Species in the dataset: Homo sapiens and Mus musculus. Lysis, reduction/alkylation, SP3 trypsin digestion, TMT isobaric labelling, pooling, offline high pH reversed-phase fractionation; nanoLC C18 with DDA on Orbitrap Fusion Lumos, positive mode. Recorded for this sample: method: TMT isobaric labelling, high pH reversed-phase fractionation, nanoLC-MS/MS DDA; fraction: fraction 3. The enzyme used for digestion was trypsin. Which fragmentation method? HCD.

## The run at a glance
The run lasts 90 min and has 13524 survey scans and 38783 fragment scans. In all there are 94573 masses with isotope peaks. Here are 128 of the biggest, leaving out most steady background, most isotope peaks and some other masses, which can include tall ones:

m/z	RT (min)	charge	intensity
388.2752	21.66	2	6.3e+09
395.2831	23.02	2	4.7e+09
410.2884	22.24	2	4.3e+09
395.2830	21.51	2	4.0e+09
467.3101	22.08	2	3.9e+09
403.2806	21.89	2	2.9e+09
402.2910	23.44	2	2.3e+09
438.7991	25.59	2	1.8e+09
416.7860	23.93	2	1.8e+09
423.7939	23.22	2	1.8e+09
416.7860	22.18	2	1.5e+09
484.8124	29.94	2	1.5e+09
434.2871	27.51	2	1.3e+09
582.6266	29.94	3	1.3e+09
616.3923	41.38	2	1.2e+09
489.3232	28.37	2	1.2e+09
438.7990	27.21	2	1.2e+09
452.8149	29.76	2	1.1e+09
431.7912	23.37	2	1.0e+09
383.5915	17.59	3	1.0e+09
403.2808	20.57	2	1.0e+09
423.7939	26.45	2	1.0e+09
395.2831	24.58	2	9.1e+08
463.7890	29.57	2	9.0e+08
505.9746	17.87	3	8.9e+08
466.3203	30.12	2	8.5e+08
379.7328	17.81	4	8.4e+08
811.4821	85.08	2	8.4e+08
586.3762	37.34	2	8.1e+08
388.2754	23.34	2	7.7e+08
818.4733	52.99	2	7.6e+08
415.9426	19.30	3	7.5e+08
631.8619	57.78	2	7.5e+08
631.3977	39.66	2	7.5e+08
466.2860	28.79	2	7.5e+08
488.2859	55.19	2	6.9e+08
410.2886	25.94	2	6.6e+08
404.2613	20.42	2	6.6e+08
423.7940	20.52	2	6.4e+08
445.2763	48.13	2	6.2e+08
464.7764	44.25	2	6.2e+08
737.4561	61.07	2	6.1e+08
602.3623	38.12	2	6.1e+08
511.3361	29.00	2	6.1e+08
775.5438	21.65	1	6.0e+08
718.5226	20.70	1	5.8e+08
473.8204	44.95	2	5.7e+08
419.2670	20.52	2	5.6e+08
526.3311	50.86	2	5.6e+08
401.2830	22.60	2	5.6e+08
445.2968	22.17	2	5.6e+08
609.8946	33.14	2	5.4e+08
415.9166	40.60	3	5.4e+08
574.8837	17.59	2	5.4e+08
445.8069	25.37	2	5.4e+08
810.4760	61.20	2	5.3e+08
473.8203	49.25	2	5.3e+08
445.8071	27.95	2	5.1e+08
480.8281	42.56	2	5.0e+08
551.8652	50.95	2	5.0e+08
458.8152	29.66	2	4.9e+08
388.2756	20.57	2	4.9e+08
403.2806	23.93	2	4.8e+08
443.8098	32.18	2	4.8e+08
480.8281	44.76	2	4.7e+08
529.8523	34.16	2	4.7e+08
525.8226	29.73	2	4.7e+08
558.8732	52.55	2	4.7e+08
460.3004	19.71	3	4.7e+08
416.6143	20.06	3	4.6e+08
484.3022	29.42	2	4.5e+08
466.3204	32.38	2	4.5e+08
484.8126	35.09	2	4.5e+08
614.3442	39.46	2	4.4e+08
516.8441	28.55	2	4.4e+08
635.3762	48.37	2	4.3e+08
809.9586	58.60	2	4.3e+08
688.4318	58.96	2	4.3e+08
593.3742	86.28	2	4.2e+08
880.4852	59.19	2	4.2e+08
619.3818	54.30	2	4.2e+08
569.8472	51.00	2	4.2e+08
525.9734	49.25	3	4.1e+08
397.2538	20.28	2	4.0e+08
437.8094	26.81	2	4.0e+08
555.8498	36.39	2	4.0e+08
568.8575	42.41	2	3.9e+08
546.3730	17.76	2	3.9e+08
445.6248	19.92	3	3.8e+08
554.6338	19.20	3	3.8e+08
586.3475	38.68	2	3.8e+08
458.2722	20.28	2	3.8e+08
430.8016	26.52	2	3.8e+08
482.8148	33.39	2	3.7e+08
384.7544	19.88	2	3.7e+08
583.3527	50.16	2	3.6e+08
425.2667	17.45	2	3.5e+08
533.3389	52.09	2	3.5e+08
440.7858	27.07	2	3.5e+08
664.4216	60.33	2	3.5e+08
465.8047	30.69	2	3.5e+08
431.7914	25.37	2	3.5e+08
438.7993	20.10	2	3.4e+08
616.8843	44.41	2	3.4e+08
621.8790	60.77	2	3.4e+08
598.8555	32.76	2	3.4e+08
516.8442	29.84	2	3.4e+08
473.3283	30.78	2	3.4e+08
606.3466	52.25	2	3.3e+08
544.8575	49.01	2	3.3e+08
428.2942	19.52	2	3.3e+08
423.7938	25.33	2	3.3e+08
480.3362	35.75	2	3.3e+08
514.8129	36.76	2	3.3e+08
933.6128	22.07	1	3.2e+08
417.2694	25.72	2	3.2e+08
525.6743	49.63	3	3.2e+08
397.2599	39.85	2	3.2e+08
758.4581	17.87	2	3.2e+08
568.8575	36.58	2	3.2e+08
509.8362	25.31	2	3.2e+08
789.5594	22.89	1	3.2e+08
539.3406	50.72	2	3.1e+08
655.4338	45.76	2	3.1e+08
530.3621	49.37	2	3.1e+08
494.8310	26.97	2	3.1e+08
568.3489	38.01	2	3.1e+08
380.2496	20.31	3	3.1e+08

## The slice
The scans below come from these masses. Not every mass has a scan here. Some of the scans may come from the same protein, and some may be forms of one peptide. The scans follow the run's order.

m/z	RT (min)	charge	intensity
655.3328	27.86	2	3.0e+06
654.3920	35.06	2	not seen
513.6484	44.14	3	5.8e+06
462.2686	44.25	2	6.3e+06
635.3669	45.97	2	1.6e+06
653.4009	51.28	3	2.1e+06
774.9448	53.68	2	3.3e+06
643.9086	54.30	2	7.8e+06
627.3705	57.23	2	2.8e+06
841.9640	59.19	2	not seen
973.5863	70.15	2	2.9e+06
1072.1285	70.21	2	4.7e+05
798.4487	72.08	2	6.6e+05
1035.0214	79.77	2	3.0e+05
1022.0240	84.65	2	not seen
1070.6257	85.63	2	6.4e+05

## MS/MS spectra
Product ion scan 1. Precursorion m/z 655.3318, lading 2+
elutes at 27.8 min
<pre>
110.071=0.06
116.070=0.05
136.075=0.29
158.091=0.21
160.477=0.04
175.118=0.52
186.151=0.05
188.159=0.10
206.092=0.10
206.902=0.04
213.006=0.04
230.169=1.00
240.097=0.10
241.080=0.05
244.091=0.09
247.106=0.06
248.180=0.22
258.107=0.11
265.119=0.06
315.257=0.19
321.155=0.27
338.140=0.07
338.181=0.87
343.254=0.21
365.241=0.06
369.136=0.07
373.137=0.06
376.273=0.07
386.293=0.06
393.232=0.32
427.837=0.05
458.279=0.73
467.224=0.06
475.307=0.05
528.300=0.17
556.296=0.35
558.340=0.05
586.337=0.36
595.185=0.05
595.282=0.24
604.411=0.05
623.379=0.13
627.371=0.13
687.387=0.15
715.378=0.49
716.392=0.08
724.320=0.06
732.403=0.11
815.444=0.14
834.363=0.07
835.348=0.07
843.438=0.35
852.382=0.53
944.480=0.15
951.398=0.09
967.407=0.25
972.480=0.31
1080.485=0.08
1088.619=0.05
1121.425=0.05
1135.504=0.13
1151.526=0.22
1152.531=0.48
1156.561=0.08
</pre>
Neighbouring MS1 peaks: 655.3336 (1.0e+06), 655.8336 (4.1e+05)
Leading candidate: [TMT6plex]-LDQEQEYR - 0.99
Assigned peaks:
<pre>
110.071=0.06 (n/a)
116.070=0.05 (n/a)
136.075=0.29 (immonium Y)
158.091=0.21 (y1-17)
160.477=0.04 (n/a)
175.118=0.52 (y1)
186.151=0.05 (n/a)
188.159=0.10 (n/a)
206.092=0.10 (n/a)
206.902=0.04 (n/a)
213.006=0.04 (n/a)
230.169=1.00 (tag ion)
240.097=0.10 (internal QE-18)
241.080=0.05 (n/a)
244.091=0.09 (internal DQ)
247.106=0.06 (n/a)
248.180=0.22 (n/a)
258.107=0.11 (internal QE)
265.119=0.06 (n/a)
315.257=0.19 (a1)
321.155=0.27 (y2-17)
338.140=0.07 (n/a)
338.181=0.87 (y2)
343.254=0.21 (b1)
365.241=0.06 (n/a)
369.136=0.07 (n/a)
373.137=0.06 (internal DQE)
376.273=0.07 (n/a)
386.293=0.06 (n/a)
393.232=0.32 (n/a)
427.837=0.05 (n/a)
458.279=0.73 (b2)
467.224=0.06 (y3)
475.307=0.05 (n/a)
528.300=0.17 (n/a)
556.296=0.35 (n/a)
558.340=0.05 (a3)
586.337=0.36 (b3)
595.185=0.05 (n/a)
595.282=0.24 (y4)
604.411=0.05 (n/a)
623.379=0.13 (n/a)
627.371=0.13 (n/a)
687.387=0.15 (a4)
715.378=0.49 (b4)
716.392=0.08 (n/a)
724.320=0.06 (y5)
732.403=0.11 (n/a)
815.444=0.14 (a5)
834.363=0.07 (y6-18)
835.348=0.07 (y6-17)
843.438=0.35 (b5)
852.382=0.53 (y6)
944.480=0.15 (a6)
951.398=0.09 (n/a)
967.407=0.25 (y7)
972.480=0.31 (b6)
1080.485=0.08 (n/a)
1088.619=0.05 (n/a)
1121.425=0.05 (n/a)
1135.504=0.13 (n/a)
1151.526=0.22 (n/a)
1152.531=0.48 (n/a)
1156.561=0.08 (n/a)
</pre>

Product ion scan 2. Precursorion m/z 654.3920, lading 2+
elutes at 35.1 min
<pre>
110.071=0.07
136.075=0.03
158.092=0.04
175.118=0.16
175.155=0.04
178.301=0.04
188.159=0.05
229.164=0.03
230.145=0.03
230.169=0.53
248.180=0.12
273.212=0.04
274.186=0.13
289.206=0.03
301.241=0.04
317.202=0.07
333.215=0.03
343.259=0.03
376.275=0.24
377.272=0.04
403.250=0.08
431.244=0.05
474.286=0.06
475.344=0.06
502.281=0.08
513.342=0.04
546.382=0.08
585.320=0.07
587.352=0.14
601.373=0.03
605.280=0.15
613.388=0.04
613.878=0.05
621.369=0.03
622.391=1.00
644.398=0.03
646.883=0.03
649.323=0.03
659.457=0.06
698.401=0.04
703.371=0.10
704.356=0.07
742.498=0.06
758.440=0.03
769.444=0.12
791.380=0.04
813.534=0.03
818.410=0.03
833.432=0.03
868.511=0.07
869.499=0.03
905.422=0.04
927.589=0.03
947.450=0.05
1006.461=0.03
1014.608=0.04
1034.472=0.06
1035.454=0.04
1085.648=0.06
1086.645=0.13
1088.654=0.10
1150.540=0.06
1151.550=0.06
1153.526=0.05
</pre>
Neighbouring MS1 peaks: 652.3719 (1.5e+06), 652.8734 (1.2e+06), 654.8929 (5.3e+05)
Leading candidate: [TMT6plex]-SNAM[Oxidation]LAVK[TMT6plex] - 0.99
Assigned peaks:
<pre>
110.071=0.07 (n/a)
136.075=0.03 (n/a)
158.092=0.04 (n/a)
175.118=0.16 (n/a)
175.155=0.04 (n/a)
178.301=0.04 (n/a)
188.159=0.05 (n/a)
229.164=0.03 (n/a)
230.145=0.03 (n/a)
230.169=0.53 (tag ion)
248.180=0.12 (n/a)
273.212=0.04 (n/a)
274.186=0.13 (n/a)
289.206=0.03 (a1)
301.241=0.04 (n/a)
317.202=0.07 (b1)
333.215=0.03 (n/a)
343.259=0.03 (n/a)
376.275=0.24 (y1)
377.272=0.04 (n/a)
403.250=0.08 (a2)
431.244=0.05 (b2)
474.286=0.06 (a3)
475.344=0.06 (y2)
502.281=0.08 (b3)
513.342=0.04 (n/a)
546.382=0.08 (y3)
585.320=0.07 (b4-64)
587.352=0.14 (n/a)
601.373=0.03 (n/a)
605.280=0.15 (n/a)
613.388=0.04 (n/a)
613.878=0.05 (n/a)
621.369=0.03 (n/a)
622.391=1.00 (p-64^2)
644.398=0.03 (n/a)
646.883=0.03 (n/a)
649.323=0.03 (b4)
659.457=0.06 (y4)
698.401=0.04 (b5-64)
703.371=0.10 (n/a)
704.356=0.07 (n/a)
742.498=0.06 (y5-64)
758.440=0.03 (n/a)
769.444=0.12 (b6-64)
791.380=0.04 (n/a)
813.534=0.03 (y6-64)
818.410=0.03 (n/a)
833.432=0.03 (b6)
868.511=0.07 (b7-64)
869.499=0.03 (n/a)
905.422=0.04 (n/a)
927.589=0.03 (n/a)
947.450=0.05 (n/a)
1006.461=0.03 (n/a)
1014.608=0.04 (n/a)
1034.472=0.06 (n/a)
1035.454=0.04 (n/a)
1085.648=0.06 (n/a)
1086.645=0.13 (n/a)
1088.654=0.10 (n/a)
1150.540=0.06 (n/a)
1151.550=0.06 (n/a)
1153.526=0.05 (n/a)
</pre>

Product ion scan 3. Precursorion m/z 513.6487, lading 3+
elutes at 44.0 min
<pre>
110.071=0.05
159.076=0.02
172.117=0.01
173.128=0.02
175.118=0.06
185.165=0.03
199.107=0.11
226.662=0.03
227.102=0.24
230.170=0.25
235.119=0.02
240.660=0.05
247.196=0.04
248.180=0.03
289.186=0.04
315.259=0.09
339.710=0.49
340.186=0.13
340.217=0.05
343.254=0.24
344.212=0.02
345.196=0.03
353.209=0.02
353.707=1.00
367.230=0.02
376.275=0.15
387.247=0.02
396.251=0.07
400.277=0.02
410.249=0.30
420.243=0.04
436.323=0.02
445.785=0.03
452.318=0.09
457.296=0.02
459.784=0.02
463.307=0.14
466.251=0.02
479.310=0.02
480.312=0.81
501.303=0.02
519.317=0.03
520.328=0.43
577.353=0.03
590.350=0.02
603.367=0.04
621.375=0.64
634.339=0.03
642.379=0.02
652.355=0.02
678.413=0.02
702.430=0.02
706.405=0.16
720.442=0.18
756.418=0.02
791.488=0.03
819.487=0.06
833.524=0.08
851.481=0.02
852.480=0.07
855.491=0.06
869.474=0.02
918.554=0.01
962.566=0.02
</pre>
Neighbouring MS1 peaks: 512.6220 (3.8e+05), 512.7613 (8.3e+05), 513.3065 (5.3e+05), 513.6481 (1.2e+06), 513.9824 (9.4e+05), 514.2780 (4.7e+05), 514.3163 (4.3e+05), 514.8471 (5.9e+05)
Leading candidate: [TMT6plex]-IHPELVTGSK[TMT6plex] - 0.99
Assigned peaks:
<pre>
110.071=0.05 (immonium H)
159.076=0.02 (internal TG)
172.117=0.01 (n/a)
173.128=0.02 (n/a)
175.118=0.06 (n/a)
185.165=0.03 (n/a)
199.107=0.11 (internal PE-28)
226.662=0.03 (n/a)
227.102=0.24 (internal PE)
230.170=0.25 (tag ion)
235.119=0.02 (internal HP)
240.660=0.05 (b2^2)
247.196=0.04 (n/a)
248.180=0.03 (n/a)
289.186=0.04 (b3^2)
315.259=0.09 (a1)
339.710=0.49 (n/a)
340.186=0.13 (internal PEL)
340.217=0.05 (n/a)
343.254=0.24 (b1)
344.212=0.02 (n/a)
345.196=0.03 (n/a)
353.209=0.02 (n/a)
353.707=1.00 (b4^2)
367.230=0.02 (n/a)
376.275=0.15 (y1)
387.247=0.02 (n/a)
396.251=0.07 (n/a)
400.277=0.02 (n/a)
410.249=0.30 (b5^2)
420.243=0.04 (n/a)
436.323=0.02 (n/a)
445.785=0.03 (n/a)
452.318=0.09 (a2)
457.296=0.02 (n/a)
459.784=0.02 (b6^2)
463.307=0.14 (y2)
466.251=0.02 (n/a)
479.310=0.02 (n/a)
480.312=0.81 (b2)
501.303=0.02 (b7-18^2)
519.317=0.03 (n/a)
520.328=0.43 (y3)
577.353=0.03 (n/a)
590.350=0.02 (n/a)
603.367=0.04 (y4-18)
621.375=0.64 (y4)
634.339=0.03 (n/a)
642.379=0.02 (n/a)
652.355=0.02 (n/a)
678.413=0.02 (a4)
702.430=0.02 (y5-18)
706.405=0.16 (b4)
720.442=0.18 (y5)
756.418=0.02 (n/a)
791.488=0.03 (n/a)
819.487=0.06 (b5)
833.524=0.08 (y6)
851.481=0.02 (n/a)
852.480=0.07 (n/a)
855.491=0.06 (n/a)
869.474=0.02 (n/a)
918.554=0.01 (b6)
962.566=0.02 (y7)
</pre>

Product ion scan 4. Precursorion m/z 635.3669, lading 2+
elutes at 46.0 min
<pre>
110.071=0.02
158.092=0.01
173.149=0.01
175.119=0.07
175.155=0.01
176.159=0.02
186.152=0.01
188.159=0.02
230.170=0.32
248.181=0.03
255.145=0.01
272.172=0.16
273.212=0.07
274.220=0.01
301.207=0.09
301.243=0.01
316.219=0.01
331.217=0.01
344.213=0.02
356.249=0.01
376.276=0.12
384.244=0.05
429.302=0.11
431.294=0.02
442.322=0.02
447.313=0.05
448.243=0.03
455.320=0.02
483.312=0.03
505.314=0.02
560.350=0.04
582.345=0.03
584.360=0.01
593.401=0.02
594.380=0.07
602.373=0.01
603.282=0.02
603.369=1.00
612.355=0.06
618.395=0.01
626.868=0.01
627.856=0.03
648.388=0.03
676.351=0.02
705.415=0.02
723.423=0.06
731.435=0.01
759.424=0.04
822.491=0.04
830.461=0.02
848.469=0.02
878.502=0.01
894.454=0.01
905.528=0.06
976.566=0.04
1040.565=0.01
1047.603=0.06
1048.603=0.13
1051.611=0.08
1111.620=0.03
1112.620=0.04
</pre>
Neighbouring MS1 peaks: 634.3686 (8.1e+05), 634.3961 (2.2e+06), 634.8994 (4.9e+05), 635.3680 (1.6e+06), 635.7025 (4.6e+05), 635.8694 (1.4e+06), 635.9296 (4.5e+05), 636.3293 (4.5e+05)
Leading candidate: [TMT6plex]-AM[Oxidation]VEFAK[TMT6plex] - 0.99
Assigned peaks:
<pre>
110.071=0.02 (n/a)
158.092=0.01 (n/a)
173.149=0.01 (n/a)
175.119=0.07 (n/a)
175.155=0.01 (n/a)
176.159=0.02 (n/a)
186.152=0.01 (n/a)
188.159=0.02 (n/a)
230.170=0.32 (tag ion)
248.181=0.03 (n/a)
255.145=0.01 (n/a)
272.172=0.16 (n/a)
273.212=0.07 (a1)
274.220=0.01 (n/a)
301.207=0.09 (b1)
301.243=0.01 (n/a)
316.219=0.01 (n/a)
331.217=0.01 (n/a)
344.213=0.02 (n/a)
356.249=0.01 (n/a)
376.276=0.12 (y1)
384.244=0.05 (b2-64)
429.302=0.11 (y2-18)
431.294=0.02 (n/a)
442.322=0.02 (n/a)
447.313=0.05 (y2)
448.243=0.03 (b2)
455.320=0.02 (n/a)
483.312=0.03 (b3-64)
505.314=0.02 (n/a)
560.350=0.04 (n/a)
582.345=0.03 (n/a)
584.360=0.01 (n/a)
593.401=0.02 (n/a)
594.380=0.07 (y3)
602.373=0.01 (n/a)
603.282=0.02 (n/a)
603.369=1.00 (p-64^2)
612.355=0.06 (b4-64)
618.395=0.01 (n/a)
626.868=0.01 (n/a)
627.856=0.03 (n/a)
648.388=0.03 (n/a)
676.351=0.02 (b4)
705.415=0.02 (y4-18)
723.423=0.06 (y4)
731.435=0.01 (n/a)
759.424=0.04 (b5-64)
822.491=0.04 (y5)
830.461=0.02 (b6-64)
848.469=0.02 (n/a)
878.502=0.01 (n/a)
894.454=0.01 (b6)
905.528=0.06 (y6-64)
976.566=0.04 (n/a)
1040.565=0.01 (n/a)
1047.603=0.06 (n/a)
1048.603=0.13 (n/a)
1051.611=0.08 (n/a)
1111.620=0.03 (n/a)
1112.620=0.04 (n/a)
</pre>

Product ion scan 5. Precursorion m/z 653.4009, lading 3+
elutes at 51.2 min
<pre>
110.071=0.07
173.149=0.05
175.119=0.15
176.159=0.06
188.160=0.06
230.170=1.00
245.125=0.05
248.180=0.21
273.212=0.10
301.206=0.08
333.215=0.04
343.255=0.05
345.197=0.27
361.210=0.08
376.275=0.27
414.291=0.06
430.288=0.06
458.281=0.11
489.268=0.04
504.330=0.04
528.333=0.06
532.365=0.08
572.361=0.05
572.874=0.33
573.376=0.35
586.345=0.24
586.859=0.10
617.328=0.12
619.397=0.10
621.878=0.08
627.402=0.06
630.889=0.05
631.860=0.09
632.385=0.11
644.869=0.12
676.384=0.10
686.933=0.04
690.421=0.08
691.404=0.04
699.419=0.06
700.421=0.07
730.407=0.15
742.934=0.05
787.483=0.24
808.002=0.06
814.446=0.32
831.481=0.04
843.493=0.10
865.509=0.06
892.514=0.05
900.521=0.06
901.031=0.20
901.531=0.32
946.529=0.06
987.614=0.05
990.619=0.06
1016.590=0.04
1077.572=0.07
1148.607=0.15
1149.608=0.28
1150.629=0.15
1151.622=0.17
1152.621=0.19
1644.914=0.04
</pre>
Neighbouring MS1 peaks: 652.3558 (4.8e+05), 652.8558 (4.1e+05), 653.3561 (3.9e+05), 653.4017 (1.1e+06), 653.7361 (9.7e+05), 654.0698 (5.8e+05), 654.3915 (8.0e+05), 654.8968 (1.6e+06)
Leading candidate: [TMT6plex]-DLQLDK[TMT6plex]PASGVK[TMT6plex] - 0.99
Assigned peaks:
<pre>
110.071=0.07 (n/a)
173.149=0.05 (n/a)
175.119=0.15 (n/a)
176.159=0.06 (n/a)
188.160=0.06 (n/a)
230.170=1.00 (tag ion)
245.125=0.05 (n/a)
248.180=0.21 (n/a)
273.212=0.10 (n/a)
301.206=0.08 (n/a)
333.215=0.04 (n/a)
343.255=0.05 (n/a)
345.197=0.27 (b1)
361.210=0.08 (n/a)
376.275=0.27 (y1)
414.291=0.06 (n/a)
430.288=0.06 (a2)
458.281=0.11 (b2)
489.268=0.04 (n/a)
504.330=0.04 (n/a)
528.333=0.06 (n/a)
532.365=0.08 (y3)
572.361=0.05 (n/a)
572.874=0.33 (y7^2)
573.376=0.35 (y7^2 isotope)
586.345=0.24 (b3)
586.859=0.10 (n/a)
617.328=0.12 (n/a)
619.397=0.10 (y4)
621.878=0.08 (y8-17^2)
627.402=0.06 (n/a)
630.889=0.05 (n/a)
631.860=0.09 (n/a)
632.385=0.11 (n/a)
644.869=0.12 (n/a)
676.384=0.10 (n/a)
686.933=0.04 (y9^2)
690.421=0.08 (y5)
691.404=0.04 (n/a)
699.419=0.06 (b4)
700.421=0.07 (n/a)
730.407=0.15 (n/a)
742.934=0.05 (n/a)
787.483=0.24 (y6)
808.002=0.06 (n/a)
814.446=0.32 (b5)
831.481=0.04 (n/a)
843.493=0.10 (n/a)
865.509=0.06 (n/a)
892.514=0.05 (n/a)
900.521=0.06 (n/a)
901.031=0.20 (n/a)
901.531=0.32 (n/a)
946.529=0.06 (n/a)
987.614=0.05 (n/a)
990.619=0.06 (n/a)
1016.590=0.04 (n/a)
1077.572=0.07 (n/a)
1148.607=0.15 (n/a)
1149.608=0.28 (n/a)
1150.629=0.15 (n/a)
1151.622=0.17 (n/a)
1152.621=0.19 (n/a)
1644.914=0.04 (n/a)
</pre>

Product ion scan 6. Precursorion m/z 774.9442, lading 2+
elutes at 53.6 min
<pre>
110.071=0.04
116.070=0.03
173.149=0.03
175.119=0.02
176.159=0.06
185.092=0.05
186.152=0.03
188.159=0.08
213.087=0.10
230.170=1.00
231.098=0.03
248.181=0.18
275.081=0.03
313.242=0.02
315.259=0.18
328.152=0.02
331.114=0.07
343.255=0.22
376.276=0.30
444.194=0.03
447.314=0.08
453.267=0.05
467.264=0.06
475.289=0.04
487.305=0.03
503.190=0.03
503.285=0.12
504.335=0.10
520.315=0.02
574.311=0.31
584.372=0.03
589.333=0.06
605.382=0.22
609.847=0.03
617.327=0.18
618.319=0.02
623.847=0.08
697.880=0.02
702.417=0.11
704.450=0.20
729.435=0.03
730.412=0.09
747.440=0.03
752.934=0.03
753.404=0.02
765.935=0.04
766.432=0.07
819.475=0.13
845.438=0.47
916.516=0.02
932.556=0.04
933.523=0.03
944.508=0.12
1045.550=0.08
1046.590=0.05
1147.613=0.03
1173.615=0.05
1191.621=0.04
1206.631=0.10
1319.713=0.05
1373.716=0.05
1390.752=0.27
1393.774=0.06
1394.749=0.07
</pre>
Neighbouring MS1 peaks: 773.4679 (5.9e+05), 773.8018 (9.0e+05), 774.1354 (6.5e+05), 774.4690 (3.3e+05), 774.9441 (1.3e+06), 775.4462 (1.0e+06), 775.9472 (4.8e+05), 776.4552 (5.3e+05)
Leading candidate: [TMT6plex]-LC[Carbamidomethyl]NIDVTQK[TMT6plex] - 0.99
Assigned peaks:
<pre>
110.071=0.04 (n/a)
116.070=0.03 (n/a)
173.149=0.03 (n/a)
175.119=0.02 (n/a)
176.159=0.06 (n/a)
185.092=0.05 (n/a)
186.152=0.03 (n/a)
188.159=0.08 (n/a)
213.087=0.10 (n/a)
230.170=1.00 (tag ion)
231.098=0.03 (n/a)
248.181=0.18 (n/a)
275.081=0.03 (internal C[Carbamidomethyl]N)
313.242=0.02 (n/a)
315.259=0.18 (a1)
328.152=0.02 (n/a)
331.114=0.07 (n/a)
343.255=0.22 (b1)
376.276=0.30 (y1)
444.194=0.03 (n/a)
447.314=0.08 (n/a)
453.267=0.05 (n/a)
467.264=0.06 (n/a)
475.289=0.04 (a2)
487.305=0.03 (y2-17)
503.190=0.03 (internal C[Carbamidomethyl]NID)
503.285=0.12 (b2)
504.335=0.10 (y2)
520.315=0.02 (n/a)
574.311=0.31 (n/a)
584.372=0.03 (n/a)
589.333=0.06 (a3)
605.382=0.22 (y3)
609.847=0.03 (n/a)
617.327=0.18 (b3)
618.319=0.02 (n/a)
623.847=0.08 (n/a)
697.880=0.02 (n/a)
702.417=0.11 (a4)
704.450=0.20 (y4)
729.435=0.03 (n/a)
730.412=0.09 (b4)
747.440=0.03 (n/a)
752.934=0.03 (n/a)
753.404=0.02 (n/a)
765.935=0.04 (p-18^2)
766.432=0.07 (p-17^2)
819.475=0.13 (y5)
845.438=0.47 (b5)
916.516=0.02 (a6)
932.556=0.04 (y6)
933.523=0.03 (n/a)
944.508=0.12 (b6)
1045.550=0.08 (b7)
1046.590=0.05 (n/a)
1147.613=0.03 (n/a)
1173.615=0.05 (b8)
1191.621=0.04 (n/a)
1206.631=0.10 (y8)
1319.713=0.05 (n/a)
1373.716=0.05 (n/a)
1390.752=0.27 (n/a)
1393.774=0.06 (n/a)
1394.749=0.07 (n/a)
</pre>

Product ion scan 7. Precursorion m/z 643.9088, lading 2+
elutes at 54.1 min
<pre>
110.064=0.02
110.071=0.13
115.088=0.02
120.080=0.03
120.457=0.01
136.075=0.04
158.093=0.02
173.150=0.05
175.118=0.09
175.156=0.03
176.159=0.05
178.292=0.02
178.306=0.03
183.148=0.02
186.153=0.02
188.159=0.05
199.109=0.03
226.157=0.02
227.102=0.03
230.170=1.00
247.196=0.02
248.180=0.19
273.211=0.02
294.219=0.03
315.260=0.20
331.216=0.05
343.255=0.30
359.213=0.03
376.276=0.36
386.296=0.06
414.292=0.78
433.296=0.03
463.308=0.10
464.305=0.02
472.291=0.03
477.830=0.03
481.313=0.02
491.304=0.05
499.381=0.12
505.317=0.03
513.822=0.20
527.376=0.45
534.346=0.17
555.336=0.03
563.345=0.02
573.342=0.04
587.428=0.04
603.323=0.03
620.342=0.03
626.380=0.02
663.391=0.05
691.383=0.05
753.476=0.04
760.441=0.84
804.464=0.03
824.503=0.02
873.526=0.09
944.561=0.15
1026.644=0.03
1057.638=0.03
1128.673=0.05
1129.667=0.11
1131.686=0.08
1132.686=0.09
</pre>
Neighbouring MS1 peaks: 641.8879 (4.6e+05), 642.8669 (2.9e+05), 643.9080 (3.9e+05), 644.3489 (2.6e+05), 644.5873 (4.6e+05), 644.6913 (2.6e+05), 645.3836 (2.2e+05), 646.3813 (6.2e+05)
Leading candidate: [TMT6plex]-IAIPEASK[TMT6plex] - 0.99
Assigned peaks:
<pre>
110.064=0.02 (n/a)
110.071=0.13 (n/a)
115.088=0.02 (n/a)
120.080=0.03 (n/a)
120.457=0.01 (n/a)
136.075=0.04 (n/a)
158.093=0.02 (n/a)
173.150=0.05 (n/a)
175.118=0.09 (n/a)
175.156=0.03 (n/a)
176.159=0.05 (n/a)
178.292=0.02 (n/a)
178.306=0.03 (n/a)
183.148=0.02 (n/a)
186.153=0.02 (n/a)
188.159=0.05 (n/a)
199.109=0.03 (internal PE-28)
226.157=0.02 (n/a)
227.102=0.03 (internal PE)
230.170=1.00 (tag ion)
247.196=0.02 (n/a)
248.180=0.19 (n/a)
273.211=0.02 (n/a)
294.219=0.03 (n/a)
315.260=0.20 (a1)
331.216=0.05 (n/a)
343.255=0.30 (b1)
359.213=0.03 (n/a)
376.276=0.36 (y1)
386.296=0.06 (a2)
414.292=0.78 (b2)
433.296=0.03 (n/a)
463.308=0.10 (y2)
464.305=0.02 (n/a)
472.291=0.03 (n/a)
477.830=0.03 (n/a)
481.313=0.02 (n/a)
491.304=0.05 (n/a)
499.381=0.12 (a3)
505.317=0.03 (n/a)
513.822=0.20 (n/a)
527.376=0.45 (b3)
534.346=0.17 (y3)
555.336=0.03 (n/a)
563.345=0.02 (n/a)
573.342=0.04 (n/a)
587.428=0.04 (n/a)
603.323=0.03 (n/a)
620.342=0.03 (n/a)
626.380=0.02 (n/a)
663.391=0.05 (y4)
691.383=0.05 (n/a)
753.476=0.04 (b5)
760.441=0.84 (y5)
804.464=0.03 (n/a)
824.503=0.02 (b6)
873.526=0.09 (y6)
944.561=0.15 (y7)
1026.644=0.03 (n/a)
1057.638=0.03 (n/a)
1128.673=0.05 (n/a)
1129.667=0.11 (n/a)
1131.686=0.08 (n/a)
1132.686=0.09 (n/a)
</pre>

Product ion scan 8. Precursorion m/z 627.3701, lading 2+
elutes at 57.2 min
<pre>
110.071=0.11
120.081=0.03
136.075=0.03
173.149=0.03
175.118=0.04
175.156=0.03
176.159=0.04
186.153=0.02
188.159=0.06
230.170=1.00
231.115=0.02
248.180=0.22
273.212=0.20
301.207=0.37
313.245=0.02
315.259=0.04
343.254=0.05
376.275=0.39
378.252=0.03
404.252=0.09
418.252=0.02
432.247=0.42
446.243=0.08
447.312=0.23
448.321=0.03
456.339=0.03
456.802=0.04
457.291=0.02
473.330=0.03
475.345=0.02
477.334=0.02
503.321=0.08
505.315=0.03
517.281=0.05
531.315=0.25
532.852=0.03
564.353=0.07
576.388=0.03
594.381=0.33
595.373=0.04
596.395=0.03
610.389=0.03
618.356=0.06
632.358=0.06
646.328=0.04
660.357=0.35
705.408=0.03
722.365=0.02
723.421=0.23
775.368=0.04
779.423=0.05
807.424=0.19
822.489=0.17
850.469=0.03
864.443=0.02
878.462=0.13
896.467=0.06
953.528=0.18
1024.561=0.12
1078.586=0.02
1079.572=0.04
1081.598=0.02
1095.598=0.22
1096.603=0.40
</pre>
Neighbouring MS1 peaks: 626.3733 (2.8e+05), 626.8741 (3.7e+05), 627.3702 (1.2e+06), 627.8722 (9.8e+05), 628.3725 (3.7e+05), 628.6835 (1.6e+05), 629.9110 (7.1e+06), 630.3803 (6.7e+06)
Compared with scan 4, this peptide measures about 15.99 Da lighter. Shared peaks include scan 4's b1, y1, y2, y3, y4 and y5. Moved by the same mass: that scan's b2 to 432.247, b4 to 660.357, b6 to 878.462.
Leading candidate: [TMT6plex]-AMVEFAK[TMT6plex] - 0.99
Assigned peaks:
<pre>
110.071=0.11 (n/a)
120.081=0.03 (immonium F)
136.075=0.03 (n/a)
173.149=0.03 (n/a)
175.118=0.04 (n/a)
175.156=0.03 (n/a)
176.159=0.04 (n/a)
186.153=0.02 (n/a)
188.159=0.06 (n/a)
230.170=1.00 (tag ion)
231.115=0.02 (internal MV)
248.180=0.22 (n/a)
273.212=0.20 (a1)
301.207=0.37 (b1)
313.245=0.02 (n/a)
315.259=0.04 (n/a)
343.254=0.05 (n/a)
376.275=0.39 (y1)
378.252=0.03 (n/a)
404.252=0.09 (a2)
418.252=0.02 (n/a)
432.247=0.42 (b2)
446.243=0.08 (n/a)
447.312=0.23 (y2)
448.321=0.03 (n/a)
456.339=0.03 (n/a)
456.802=0.04 (n/a)
457.291=0.02 (n/a)
473.330=0.03 (n/a)
475.345=0.02 (n/a)
477.334=0.02 (n/a)
503.321=0.08 (a3)
505.315=0.03 (n/a)
517.281=0.05 (n/a)
531.315=0.25 (b3)
532.852=0.03 (n/a)
564.353=0.07 (n/a)
576.388=0.03 (n/a)
594.381=0.33 (y3)
595.373=0.04 (n/a)
596.395=0.03 (n/a)
610.389=0.03 (n/a)
618.356=0.06 (n/a)
632.358=0.06 (a4)
646.328=0.04 (n/a)
660.357=0.35 (b4)
705.408=0.03 (y4-18)
722.365=0.02 (n/a)
723.421=0.23 (y4)
775.368=0.04 (n/a)
779.423=0.05 (n/a)
807.424=0.19 (b5)
822.489=0.17 (y5)
850.469=0.03 (a6)
864.443=0.02 (n/a)
878.462=0.13 (b6)
896.467=0.06 (n/a)
953.528=0.18 (y6)
1024.561=0.12 (n/a)
1078.586=0.02 (n/a)
1079.572=0.04 (n/a)
1081.598=0.02 (n/a)
1095.598=0.22 (n/a)
1096.603=0.40 (n/a)
</pre>

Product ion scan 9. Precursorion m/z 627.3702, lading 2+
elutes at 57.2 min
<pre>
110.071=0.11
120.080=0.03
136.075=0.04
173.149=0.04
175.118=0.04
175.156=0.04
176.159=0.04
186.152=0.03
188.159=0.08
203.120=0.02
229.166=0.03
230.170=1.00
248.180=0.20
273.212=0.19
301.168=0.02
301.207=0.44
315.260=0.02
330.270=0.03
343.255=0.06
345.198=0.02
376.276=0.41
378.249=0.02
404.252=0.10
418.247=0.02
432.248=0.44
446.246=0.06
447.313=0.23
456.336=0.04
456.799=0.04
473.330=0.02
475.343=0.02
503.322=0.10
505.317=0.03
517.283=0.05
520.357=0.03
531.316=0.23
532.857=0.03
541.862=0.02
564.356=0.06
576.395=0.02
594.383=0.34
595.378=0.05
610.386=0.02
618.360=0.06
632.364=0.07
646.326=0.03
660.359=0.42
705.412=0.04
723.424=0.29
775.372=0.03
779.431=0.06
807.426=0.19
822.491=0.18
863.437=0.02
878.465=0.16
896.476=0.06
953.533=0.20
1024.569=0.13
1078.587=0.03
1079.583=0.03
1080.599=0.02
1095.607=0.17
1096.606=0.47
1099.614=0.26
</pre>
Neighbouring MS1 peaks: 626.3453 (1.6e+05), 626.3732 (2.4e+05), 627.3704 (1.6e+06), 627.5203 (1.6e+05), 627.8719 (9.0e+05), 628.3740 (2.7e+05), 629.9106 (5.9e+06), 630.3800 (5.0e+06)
Same precursor as scan 8 and at about the same time. Shared peaks include scan 8's b5, b6, y1, y2, y3, y4, y5 and y6.
Leading candidate: [TMT6plex]-AMVEFAK[TMT6plex] - 0.99
Assigned peaks:
<pre>
110.071=0.11 (n/a)
120.080=0.03 (immonium F)
136.075=0.04 (n/a)
173.149=0.04 (n/a)
175.118=0.04 (n/a)
175.156=0.04 (n/a)
176.159=0.04 (n/a)
186.152=0.03 (n/a)
188.159=0.08 (n/a)
203.120=0.02 (n/a)
229.166=0.03 (n/a)
230.170=1.00 (tag ion)
248.180=0.20 (n/a)
273.212=0.19 (a1)
301.168=0.02 (n/a)
301.207=0.44 (b1)
315.260=0.02 (n/a)
330.270=0.03 (n/a)
343.255=0.06 (n/a)
345.198=0.02 (n/a)
376.276=0.41 (y1)
378.249=0.02 (n/a)
404.252=0.10 (a2)
418.247=0.02 (n/a)
432.248=0.44 (b2)
446.246=0.06 (n/a)
447.313=0.23 (y2)
456.336=0.04 (n/a)
456.799=0.04 (n/a)
473.330=0.02 (n/a)
475.343=0.02 (n/a)
503.322=0.10 (a3)
505.317=0.03 (n/a)
517.283=0.05 (n/a)
520.357=0.03 (n/a)
531.316=0.23 (b3)
532.857=0.03 (n/a)
541.862=0.02 (n/a)
564.356=0.06 (n/a)
576.395=0.02 (n/a)
594.383=0.34 (y3)
595.378=0.05 (n/a)
610.386=0.02 (n/a)
618.360=0.06 (p-18^2)
632.364=0.07 (a4)
646.326=0.03 (n/a)
660.359=0.42 (b4)
705.412=0.04 (y4-18)
723.424=0.29 (y4)
775.372=0.03 (n/a)
779.431=0.06 (a5)
807.426=0.19 (b5)
822.491=0.18 (y5)
863.437=0.02 (n/a)
878.465=0.16 (b6)
896.476=0.06 (n/a)
953.533=0.20 (y6)
1024.569=0.13 (n/a)
1078.587=0.03 (n/a)
1079.583=0.03 (n/a)
1080.599=0.02 (n/a)
1095.607=0.17 (n/a)
1096.606=0.47 (n/a)
1099.614=0.26 (n/a)
</pre>

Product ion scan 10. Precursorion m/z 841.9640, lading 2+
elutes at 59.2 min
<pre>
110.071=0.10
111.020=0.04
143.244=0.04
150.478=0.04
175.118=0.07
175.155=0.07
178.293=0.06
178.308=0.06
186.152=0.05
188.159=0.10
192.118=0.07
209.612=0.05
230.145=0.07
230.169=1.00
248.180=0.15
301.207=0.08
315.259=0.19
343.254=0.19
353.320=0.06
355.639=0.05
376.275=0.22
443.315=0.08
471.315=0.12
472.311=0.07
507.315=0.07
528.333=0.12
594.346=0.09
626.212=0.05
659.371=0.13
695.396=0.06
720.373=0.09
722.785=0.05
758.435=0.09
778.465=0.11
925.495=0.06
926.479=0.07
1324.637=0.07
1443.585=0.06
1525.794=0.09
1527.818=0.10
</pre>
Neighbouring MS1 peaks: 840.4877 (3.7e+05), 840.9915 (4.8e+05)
Leading candidate: [TMT6plex]-LQGMVTETSMK[TMT6plex] - 0.99
Assigned peaks:
<pre>
110.071=0.10 (n/a)
111.020=0.04 (n/a)
143.244=0.04 (n/a)
150.478=0.04 (n/a)
175.118=0.07 (n/a)
175.155=0.07 (n/a)
178.293=0.06 (n/a)
178.308=0.06 (n/a)
186.152=0.05 (n/a)
188.159=0.10 (n/a)
192.118=0.07 (n/a)
209.612=0.05 (n/a)
230.145=0.07 (n/a)
230.169=1.00 (tag ion)
248.180=0.15 (n/a)
301.207=0.08 (n/a)
315.259=0.19 (a1)
343.254=0.19 (b1)
353.320=0.06 (n/a)
355.639=0.05 (n/a)
376.275=0.22 (y1)
443.315=0.08 (a2)
471.315=0.12 (b2)
472.311=0.07 (n/a)
507.315=0.07 (y2)
528.333=0.12 (b3)
594.346=0.09 (y3)
626.212=0.05 (n/a)
659.371=0.13 (b4)
695.396=0.06 (y4)
720.373=0.09 (n/a)
722.785=0.05 (n/a)
758.435=0.09 (b5)
778.465=0.11 (n/a)
925.495=0.06 (y6)
926.479=0.07 (n/a)
1324.637=0.07 (n/a)
1443.585=0.06 (n/a)
1525.794=0.09 (n/a)
1527.818=0.10 (n/a)
</pre>

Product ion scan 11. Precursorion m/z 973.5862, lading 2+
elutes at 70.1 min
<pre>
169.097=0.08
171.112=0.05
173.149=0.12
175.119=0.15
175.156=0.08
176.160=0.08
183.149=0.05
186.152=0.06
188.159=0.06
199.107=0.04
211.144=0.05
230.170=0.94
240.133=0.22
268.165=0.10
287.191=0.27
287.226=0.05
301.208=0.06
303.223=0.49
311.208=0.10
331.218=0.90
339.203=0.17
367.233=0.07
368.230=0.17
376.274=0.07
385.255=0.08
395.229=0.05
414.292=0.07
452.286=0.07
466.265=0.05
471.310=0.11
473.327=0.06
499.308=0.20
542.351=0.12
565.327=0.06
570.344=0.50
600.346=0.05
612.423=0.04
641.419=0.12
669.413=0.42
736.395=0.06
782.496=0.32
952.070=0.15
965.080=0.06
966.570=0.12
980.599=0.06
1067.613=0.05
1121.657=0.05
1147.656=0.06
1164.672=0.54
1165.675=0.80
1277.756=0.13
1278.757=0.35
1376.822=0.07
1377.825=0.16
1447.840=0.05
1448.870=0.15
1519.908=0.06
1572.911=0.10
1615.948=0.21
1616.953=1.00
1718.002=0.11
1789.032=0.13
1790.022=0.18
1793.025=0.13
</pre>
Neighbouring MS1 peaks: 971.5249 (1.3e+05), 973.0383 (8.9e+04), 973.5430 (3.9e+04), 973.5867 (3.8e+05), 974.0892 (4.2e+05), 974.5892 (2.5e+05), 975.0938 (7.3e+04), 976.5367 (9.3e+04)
Leading candidate: [TMT6plex]-TPAAVLPTPVAVSQPIR - 0.99
Assigned peaks:
<pre>
169.097=0.08 (internal PA)
171.112=0.05 (internal AV)
173.149=0.12 (n/a)
175.119=0.15 (y1)
175.156=0.08 (n/a)
176.160=0.08 (n/a)
183.149=0.05 (internal LP-28)
186.152=0.06 (n/a)
188.159=0.06 (n/a)
199.107=0.04 (internal PT)
211.144=0.05 (internal LP)
230.170=0.94 (tag ion)
240.133=0.22 (internal PAA)
268.165=0.10 (internal PVA)
287.191=0.27 (n/a)
287.226=0.05 (n/a)
301.208=0.06 (n/a)
303.223=0.49 (a1)
311.208=0.10 (n/a)
331.218=0.90 (b1)
339.203=0.17 (internal QPI)
367.233=0.07 (internal PVAV)
368.230=0.17 (y3-17)
376.274=0.07 (n/a)
385.255=0.08 (y3)
395.229=0.05 (internal PTPV)
414.292=0.07 (n/a)
452.286=0.07 (internal PAAVL)
466.265=0.05 (internal PTPVA)
471.310=0.11 (a3)
473.327=0.06 (n/a)
499.308=0.20 (b3)
542.351=0.12 (a4)
565.327=0.06 (n/a)
570.344=0.50 (b4)
600.346=0.05 (y5)
612.423=0.04 (n/a)
641.419=0.12 (a5)
669.413=0.42 (b5)
736.395=0.06 (n/a)
782.496=0.32 (b6)
952.070=0.15 (n/a)
965.080=0.06 (n/a)
966.570=0.12 (y9)
980.599=0.06 (b8)
1067.613=0.05 (y10)
1121.657=0.05 (n/a)
1147.656=0.06 (n/a)
1164.672=0.54 (y11)
1165.675=0.80 (n/a)
1277.756=0.13 (y12)
1278.757=0.35 (n/a)
1376.822=0.07 (y13)
1377.825=0.16 (n/a)
1447.840=0.05 (n/a)
1448.870=0.15 (n/a)
1519.908=0.06 (n/a)
1572.911=0.10 (n/a)
1615.948=0.21 (y16)
1616.953=1.00 (n/a)
1718.002=0.11 (n/a)
1789.032=0.13 (n/a)
1790.022=0.18 (n/a)
1793.025=0.13 (n/a)
</pre>

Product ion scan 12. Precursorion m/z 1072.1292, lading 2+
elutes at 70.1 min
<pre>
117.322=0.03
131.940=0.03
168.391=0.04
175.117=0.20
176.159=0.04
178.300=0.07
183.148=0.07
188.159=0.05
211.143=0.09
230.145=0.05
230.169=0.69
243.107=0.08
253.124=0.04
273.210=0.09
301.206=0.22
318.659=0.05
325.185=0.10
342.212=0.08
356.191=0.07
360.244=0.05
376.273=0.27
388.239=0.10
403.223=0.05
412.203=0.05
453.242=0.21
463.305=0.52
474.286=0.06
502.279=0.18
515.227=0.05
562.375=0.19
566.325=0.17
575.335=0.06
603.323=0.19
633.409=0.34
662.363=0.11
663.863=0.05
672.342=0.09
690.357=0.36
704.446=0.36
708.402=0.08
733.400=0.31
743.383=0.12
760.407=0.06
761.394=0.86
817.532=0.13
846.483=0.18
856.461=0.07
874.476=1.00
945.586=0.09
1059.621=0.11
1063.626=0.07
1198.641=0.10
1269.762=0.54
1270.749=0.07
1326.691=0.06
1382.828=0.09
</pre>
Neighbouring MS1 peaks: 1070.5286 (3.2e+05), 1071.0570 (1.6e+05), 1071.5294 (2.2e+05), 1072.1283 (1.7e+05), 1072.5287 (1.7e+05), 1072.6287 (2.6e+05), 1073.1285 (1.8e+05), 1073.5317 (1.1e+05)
Leading candidate: [TMT6plex]-ASNTSALPINQIAAVSK[TMT6plex] - 0.99
Assigned peaks:
<pre>
117.322=0.03 (n/a)
131.940=0.03 (n/a)
168.391=0.04 (n/a)
175.117=0.20 (n/a)
176.159=0.04 (n/a)
178.300=0.07 (n/a)
183.148=0.07 (internal LP-28)
188.159=0.05 (n/a)
211.143=0.09 (internal LP)
230.145=0.05 (n/a)
230.169=0.69 (tag ion)
243.107=0.08 (internal NQ)
253.124=0.04 (n/a)
273.210=0.09 (a1)
301.206=0.22 (b1)
318.659=0.05 (n/a)
325.185=0.10 (internal PIN)
342.212=0.08 (n/a)
356.191=0.07 (internal INQ)
360.244=0.05 (a2)
376.273=0.27 (y1)
388.239=0.10 (b2)
403.223=0.05 (n/a)
412.203=0.05 (n/a)
453.242=0.21 (internal PINQ)
463.305=0.52 (y2)
474.286=0.06 (a3)
502.279=0.18 (b3)
515.227=0.05 (n/a)
562.375=0.19 (y3)
566.325=0.17 (internal PINQI)
575.335=0.06 (a4)
603.323=0.19 (b4)
633.409=0.34 (y4)
662.363=0.11 (a5)
663.863=0.05 (n/a)
672.342=0.09 (b5-18)
690.357=0.36 (b5)
704.446=0.36 (y5)
708.402=0.08 (n/a)
733.400=0.31 (a6)
743.383=0.12 (b6-18)
760.407=0.06 (n/a)
761.394=0.86 (b6)
817.532=0.13 (y6)
846.483=0.18 (a7)
856.461=0.07 (b7-18)
874.476=1.00 (b7)
945.586=0.09 (y7)
1059.621=0.11 (y8)
1063.626=0.07 (n/a)
1198.641=0.10 (n/a)
1269.762=0.54 (y10)
1270.749=0.07 (n/a)
1326.691=0.06 (n/a)
1382.828=0.09 (n/a)
</pre>

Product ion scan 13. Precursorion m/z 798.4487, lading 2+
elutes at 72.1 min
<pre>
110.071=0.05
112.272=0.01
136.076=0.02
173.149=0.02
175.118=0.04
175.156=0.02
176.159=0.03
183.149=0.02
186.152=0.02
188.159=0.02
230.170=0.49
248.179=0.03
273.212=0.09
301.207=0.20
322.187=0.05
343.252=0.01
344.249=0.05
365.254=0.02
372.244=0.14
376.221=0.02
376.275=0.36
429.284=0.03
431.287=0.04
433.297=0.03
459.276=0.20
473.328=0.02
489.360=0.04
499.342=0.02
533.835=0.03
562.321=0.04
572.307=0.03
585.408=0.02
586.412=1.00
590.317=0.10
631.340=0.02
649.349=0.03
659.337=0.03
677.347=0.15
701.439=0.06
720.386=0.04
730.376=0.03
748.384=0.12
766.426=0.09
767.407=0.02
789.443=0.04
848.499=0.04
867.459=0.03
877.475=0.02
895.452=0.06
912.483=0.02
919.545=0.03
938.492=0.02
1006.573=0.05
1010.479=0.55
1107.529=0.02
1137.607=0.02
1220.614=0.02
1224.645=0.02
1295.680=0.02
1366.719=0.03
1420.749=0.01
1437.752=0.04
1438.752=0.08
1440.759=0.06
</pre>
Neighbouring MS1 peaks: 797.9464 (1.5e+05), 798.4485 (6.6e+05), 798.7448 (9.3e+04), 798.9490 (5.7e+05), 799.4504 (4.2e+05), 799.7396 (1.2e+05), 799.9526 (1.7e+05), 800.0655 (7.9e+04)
Leading candidate: [TMT6plex]-AASMSAFDPLK[TMT6plex] - 0.99
Assigned peaks:
<pre>
110.071=0.05 (n/a)
112.272=0.01 (n/a)
136.076=0.02 (n/a)
173.149=0.02 (n/a)
175.118=0.04 (n/a)
175.156=0.02 (n/a)
176.159=0.03 (n/a)
183.149=0.02 (n/a)
186.152=0.02 (n/a)
188.159=0.02 (n/a)
230.170=0.49 (tag ion)
248.179=0.03 (n/a)
273.212=0.09 (a1)
301.207=0.20 (b1)
322.187=0.05 (n/a)
343.252=0.01 (n/a)
344.249=0.05 (a2)
365.254=0.02 (n/a)
372.244=0.14 (b2)
376.221=0.02 (n/a)
376.275=0.36 (y1)
429.284=0.03 (n/a)
431.287=0.04 (n/a)
433.297=0.03 (n/a)
459.276=0.20 (b3)
473.328=0.02 (n/a)
489.360=0.04 (y2)
499.342=0.02 (n/a)
533.835=0.03 (n/a)
562.321=0.04 (a4)
572.307=0.03 (b4-18)
585.408=0.02 (n/a)
586.412=1.00 (y3)
590.317=0.10 (b4)
631.340=0.02 (n/a)
649.349=0.03 (a5)
659.337=0.03 (b5-18)
677.347=0.15 (b5)
701.439=0.06 (y4)
720.386=0.04 (a6)
730.376=0.03 (b6-18)
748.384=0.12 (b6)
766.426=0.09 (n/a)
767.407=0.02 (n/a)
789.443=0.04 (p-18^2)
848.499=0.04 (y5)
867.459=0.03 (a7)
877.475=0.02 (n/a)
895.452=0.06 (b7)
912.483=0.02 (n/a)
919.545=0.03 (y6)
938.492=0.02 (n/a)
1006.573=0.05 (y7)
1010.479=0.55 (b8)
1107.529=0.02 (b9)
1137.607=0.02 (y8)
1220.614=0.02 (b10)
1224.645=0.02 (y9)
1295.680=0.02 (y10)
1366.719=0.03 (n/a)
1420.749=0.01 (n/a)
1437.752=0.04 (n/a)
1438.752=0.08 (n/a)
1440.759=0.06 (n/a)
</pre>

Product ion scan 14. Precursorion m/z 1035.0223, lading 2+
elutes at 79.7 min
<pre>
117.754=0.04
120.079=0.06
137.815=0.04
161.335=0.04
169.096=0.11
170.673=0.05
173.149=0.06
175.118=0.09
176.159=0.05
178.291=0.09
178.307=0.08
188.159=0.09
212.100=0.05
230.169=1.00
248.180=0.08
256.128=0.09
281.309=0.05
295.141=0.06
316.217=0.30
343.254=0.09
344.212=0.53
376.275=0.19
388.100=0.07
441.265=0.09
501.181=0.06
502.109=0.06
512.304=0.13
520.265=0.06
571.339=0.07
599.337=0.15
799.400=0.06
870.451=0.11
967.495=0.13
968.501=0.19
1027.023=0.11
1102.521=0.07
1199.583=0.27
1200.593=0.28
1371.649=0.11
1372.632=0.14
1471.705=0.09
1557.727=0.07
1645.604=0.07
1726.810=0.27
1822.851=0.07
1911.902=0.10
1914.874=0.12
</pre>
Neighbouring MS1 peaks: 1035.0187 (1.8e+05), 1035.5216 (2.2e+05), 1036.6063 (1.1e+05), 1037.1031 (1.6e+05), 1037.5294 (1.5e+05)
Leading candidate: [TMT6plex]-NPASVGDTMPAFFGSVSR - 0.99
Assigned peaks:
<pre>
117.754=0.04 (n/a)
120.079=0.06 (immonium F)
137.815=0.04 (n/a)
161.335=0.04 (n/a)
169.096=0.11 (n/a)
170.673=0.05 (n/a)
173.149=0.06 (n/a)
175.118=0.09 (y1)
176.159=0.05 (n/a)
178.291=0.09 (n/a)
178.307=0.08 (n/a)
188.159=0.09 (n/a)
212.100=0.05 (n/a)
230.169=1.00 (tag ion)
248.180=0.08 (n/a)
256.128=0.09 (internal PAS)
281.309=0.05 (n/a)
295.141=0.06 (n/a)
316.217=0.30 (a1)
343.254=0.09 (n/a)
344.212=0.53 (b1)
376.275=0.19 (n/a)
388.100=0.07 (n/a)
441.265=0.09 (b2)
501.181=0.06 (n/a)
502.109=0.06 (n/a)
512.304=0.13 (b3)
520.265=0.06 (n/a)
571.339=0.07 (a4)
599.337=0.15 (b4)
799.400=0.06 (y7)
870.451=0.11 (b7)
967.495=0.13 (y9)
968.501=0.19 (n/a)
1027.023=0.11 (n/a)
1102.521=0.07 (b9)
1199.583=0.27 (b10)
1200.593=0.28 (b10 isotope)
1371.649=0.11 (y13)
1372.632=0.14 (n/a)
1471.705=0.09 (n/a)
1557.727=0.07 (y15)
1645.604=0.07 (n/a)
1726.810=0.27 (n/a)
1822.851=0.07 (n/a)
1911.902=0.10 (n/a)
1914.874=0.12 (n/a)
</pre>

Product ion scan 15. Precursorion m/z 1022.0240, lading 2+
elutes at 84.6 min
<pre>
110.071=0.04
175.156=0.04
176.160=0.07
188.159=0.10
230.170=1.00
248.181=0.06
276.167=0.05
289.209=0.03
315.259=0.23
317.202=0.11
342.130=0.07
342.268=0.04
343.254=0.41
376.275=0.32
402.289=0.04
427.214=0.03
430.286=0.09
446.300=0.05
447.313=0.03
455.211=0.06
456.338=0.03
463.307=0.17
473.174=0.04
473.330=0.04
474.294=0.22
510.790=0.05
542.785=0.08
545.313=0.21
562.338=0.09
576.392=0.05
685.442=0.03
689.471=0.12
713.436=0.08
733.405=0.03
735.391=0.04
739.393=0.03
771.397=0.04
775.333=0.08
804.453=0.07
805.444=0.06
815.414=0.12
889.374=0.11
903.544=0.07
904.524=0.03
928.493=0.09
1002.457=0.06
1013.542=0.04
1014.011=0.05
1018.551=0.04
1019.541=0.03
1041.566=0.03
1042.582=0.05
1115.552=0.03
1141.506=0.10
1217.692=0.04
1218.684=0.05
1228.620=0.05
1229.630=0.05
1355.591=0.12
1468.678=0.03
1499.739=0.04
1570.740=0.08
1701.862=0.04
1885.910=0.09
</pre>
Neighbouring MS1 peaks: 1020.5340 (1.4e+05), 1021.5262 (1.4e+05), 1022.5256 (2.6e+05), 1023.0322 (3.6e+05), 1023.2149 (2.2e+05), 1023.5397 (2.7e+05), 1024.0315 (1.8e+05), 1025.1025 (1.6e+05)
Leading candidate: unassigned

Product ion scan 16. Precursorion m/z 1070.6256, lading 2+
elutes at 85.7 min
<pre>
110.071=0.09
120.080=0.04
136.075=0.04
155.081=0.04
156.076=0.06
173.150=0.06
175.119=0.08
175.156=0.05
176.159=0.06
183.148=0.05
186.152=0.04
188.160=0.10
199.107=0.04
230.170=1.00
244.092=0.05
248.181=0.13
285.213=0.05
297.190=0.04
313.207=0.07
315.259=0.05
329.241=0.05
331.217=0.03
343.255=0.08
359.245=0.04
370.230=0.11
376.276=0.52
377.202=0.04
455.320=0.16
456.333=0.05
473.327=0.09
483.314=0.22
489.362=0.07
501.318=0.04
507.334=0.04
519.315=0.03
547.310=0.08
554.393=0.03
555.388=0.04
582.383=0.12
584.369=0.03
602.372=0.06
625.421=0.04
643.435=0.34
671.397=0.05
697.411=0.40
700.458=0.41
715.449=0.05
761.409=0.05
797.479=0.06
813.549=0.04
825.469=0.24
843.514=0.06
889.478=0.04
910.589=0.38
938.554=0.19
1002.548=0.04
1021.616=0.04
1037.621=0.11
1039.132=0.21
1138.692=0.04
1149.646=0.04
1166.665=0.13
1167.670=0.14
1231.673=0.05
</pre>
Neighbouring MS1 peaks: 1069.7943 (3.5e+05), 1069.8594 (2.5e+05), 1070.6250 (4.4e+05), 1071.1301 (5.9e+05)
Leading candidate: [TMT6plex]-M[Oxidation]GLVDQLVEPLGPGIK[TMT6plex] - 0.65 or [TMT6plex]-M[Oxidation]GLVDQLVEPLGPGLK[TMT6plex] - 0.30
Assigned peaks (best match):
<pre>
110.071=0.09 (n/a)
120.080=0.04 (n/a)
136.075=0.04 (n/a)
155.081=0.04 (n/a)
156.076=0.06 (n/a)
173.150=0.06 (n/a)
175.119=0.08 (n/a)
175.156=0.05 (n/a)
176.159=0.06 (n/a)
183.148=0.05 (n/a)
186.152=0.04 (n/a)
188.160=0.10 (n/a)
199.107=0.04 (n/a)
230.170=1.00 (tag ion)
244.092=0.05 (n/a)
248.181=0.13 (n/a)
285.213=0.05 (n/a)
297.190=0.04 (n/a)
313.207=0.07 (n/a)
315.259=0.05 (n/a)
329.241=0.05 (n/a)
331.217=0.03 (n/a)
343.255=0.08 (n/a)
359.245=0.04 (y1-17)
370.230=0.11 (b2-64)
376.276=0.52 (y1)
377.202=0.04 (b1)
455.320=0.16 (n/a)
456.333=0.05 (n/a)
473.327=0.09 (n/a)
483.314=0.22 (b3-64)
489.362=0.07 (y2)
501.318=0.04 (n/a)
507.334=0.04 (n/a)
519.315=0.03 (a3)
547.310=0.08 (b3)
554.393=0.03 (n/a)
555.388=0.04 (n/a)
582.383=0.12 (b4-64)
584.369=0.03 (n/a)
602.372=0.06 (n/a)
625.421=0.04 (y4-18)
643.435=0.34 (y4)
671.397=0.05 (n/a)
697.411=0.40 (b5-64)
700.458=0.41 (y5)
715.449=0.05 (n/a)
761.409=0.05 (b5)
797.479=0.06 (y13^2)
813.549=0.04 (y6)
825.469=0.24 (b6-64)
843.514=0.06 (n/a)
889.478=0.04 (b6)
910.589=0.38 (y7)
938.554=0.19 (b7-64)
1002.548=0.04 (b7)
1021.616=0.04 (y8-18)
1037.621=0.11 (b8-64)
1039.132=0.21 (n/a)
1138.692=0.04 (y9)
1149.646=0.04 (n/a)
1166.665=0.13 (b9-64)
1167.670=0.14 (b9-64 isotope)
1231.673=0.05 (n/a)
</pre>

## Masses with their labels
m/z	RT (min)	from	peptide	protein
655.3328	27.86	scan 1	[TMT6plex]-LDQEQEYR	Afdn
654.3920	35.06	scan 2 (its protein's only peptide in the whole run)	[TMT6plex]-SNAM[Oxidation]LAVK[TMT6plex]	Klhdc4 (rests on one peptide)
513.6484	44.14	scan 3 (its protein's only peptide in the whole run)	[TMT6plex]-IHPELVTGSK[TMT6plex]	Tsc1 (rests on one peptide)
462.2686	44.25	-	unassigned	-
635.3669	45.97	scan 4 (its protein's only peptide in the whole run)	[TMT6plex]-AM[Oxidation]VEFAK[TMT6plex]	Nsmce2 (rests on one peptide)
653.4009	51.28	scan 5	[TMT6plex]-DLQLDK[TMT6plex]PASGVK[TMT6plex]	Gtf2i
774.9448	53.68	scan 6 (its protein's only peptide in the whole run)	[TMT6plex]-LC[Carbamidomethyl]NIDVTQK[TMT6plex]	Atp6v0a1 (rests on one peptide)
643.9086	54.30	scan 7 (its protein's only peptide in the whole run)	[TMT6plex]-IAIPEASK[TMT6plex]	Dctn3 (rests on one peptide)
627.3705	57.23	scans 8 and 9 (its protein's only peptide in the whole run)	[TMT6plex]-AMVEFAK[TMT6plex]	Nsmce2 (rests on one peptide)
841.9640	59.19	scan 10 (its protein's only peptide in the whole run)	[TMT6plex]-LQGMVTETSMK[TMT6plex]	Kif23 (rests on one peptide)
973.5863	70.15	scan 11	[TMT6plex]-TPAAVLPTPVAVSQPIR	Afdn
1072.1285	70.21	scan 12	[TMT6plex]-ASNTSALPINQIAAVSK[TMT6plex]	Hadha
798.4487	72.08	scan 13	[TMT6plex]-AASMSAFDPLK[TMT6plex]	Tfg
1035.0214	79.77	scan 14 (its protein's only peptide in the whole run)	[TMT6plex]-NPASVGDTMPAFFGSVSR	Tnfrsf19 (rests on one peptide)
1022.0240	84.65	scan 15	unassigned	-
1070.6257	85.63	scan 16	[TMT6plex]-M[Oxidation]GLVDQLVEPLGPGIK[TMT6plex] (I or L uncertain)	Hadha

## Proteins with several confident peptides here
- Scans 1 and 11: 2 peptides of Afadin (Afdn, Q9QZQ1). These scans cover residues 578-585 and 1345-1361 of its 1820 residues.
- Scans 12 and 16: 2 peptides of Trifunctional enzyme subunit alpha, mitochondrial (Hadha, Q8BMS1). These scans cover residues 215-230 and 473-489 of its 763 residues.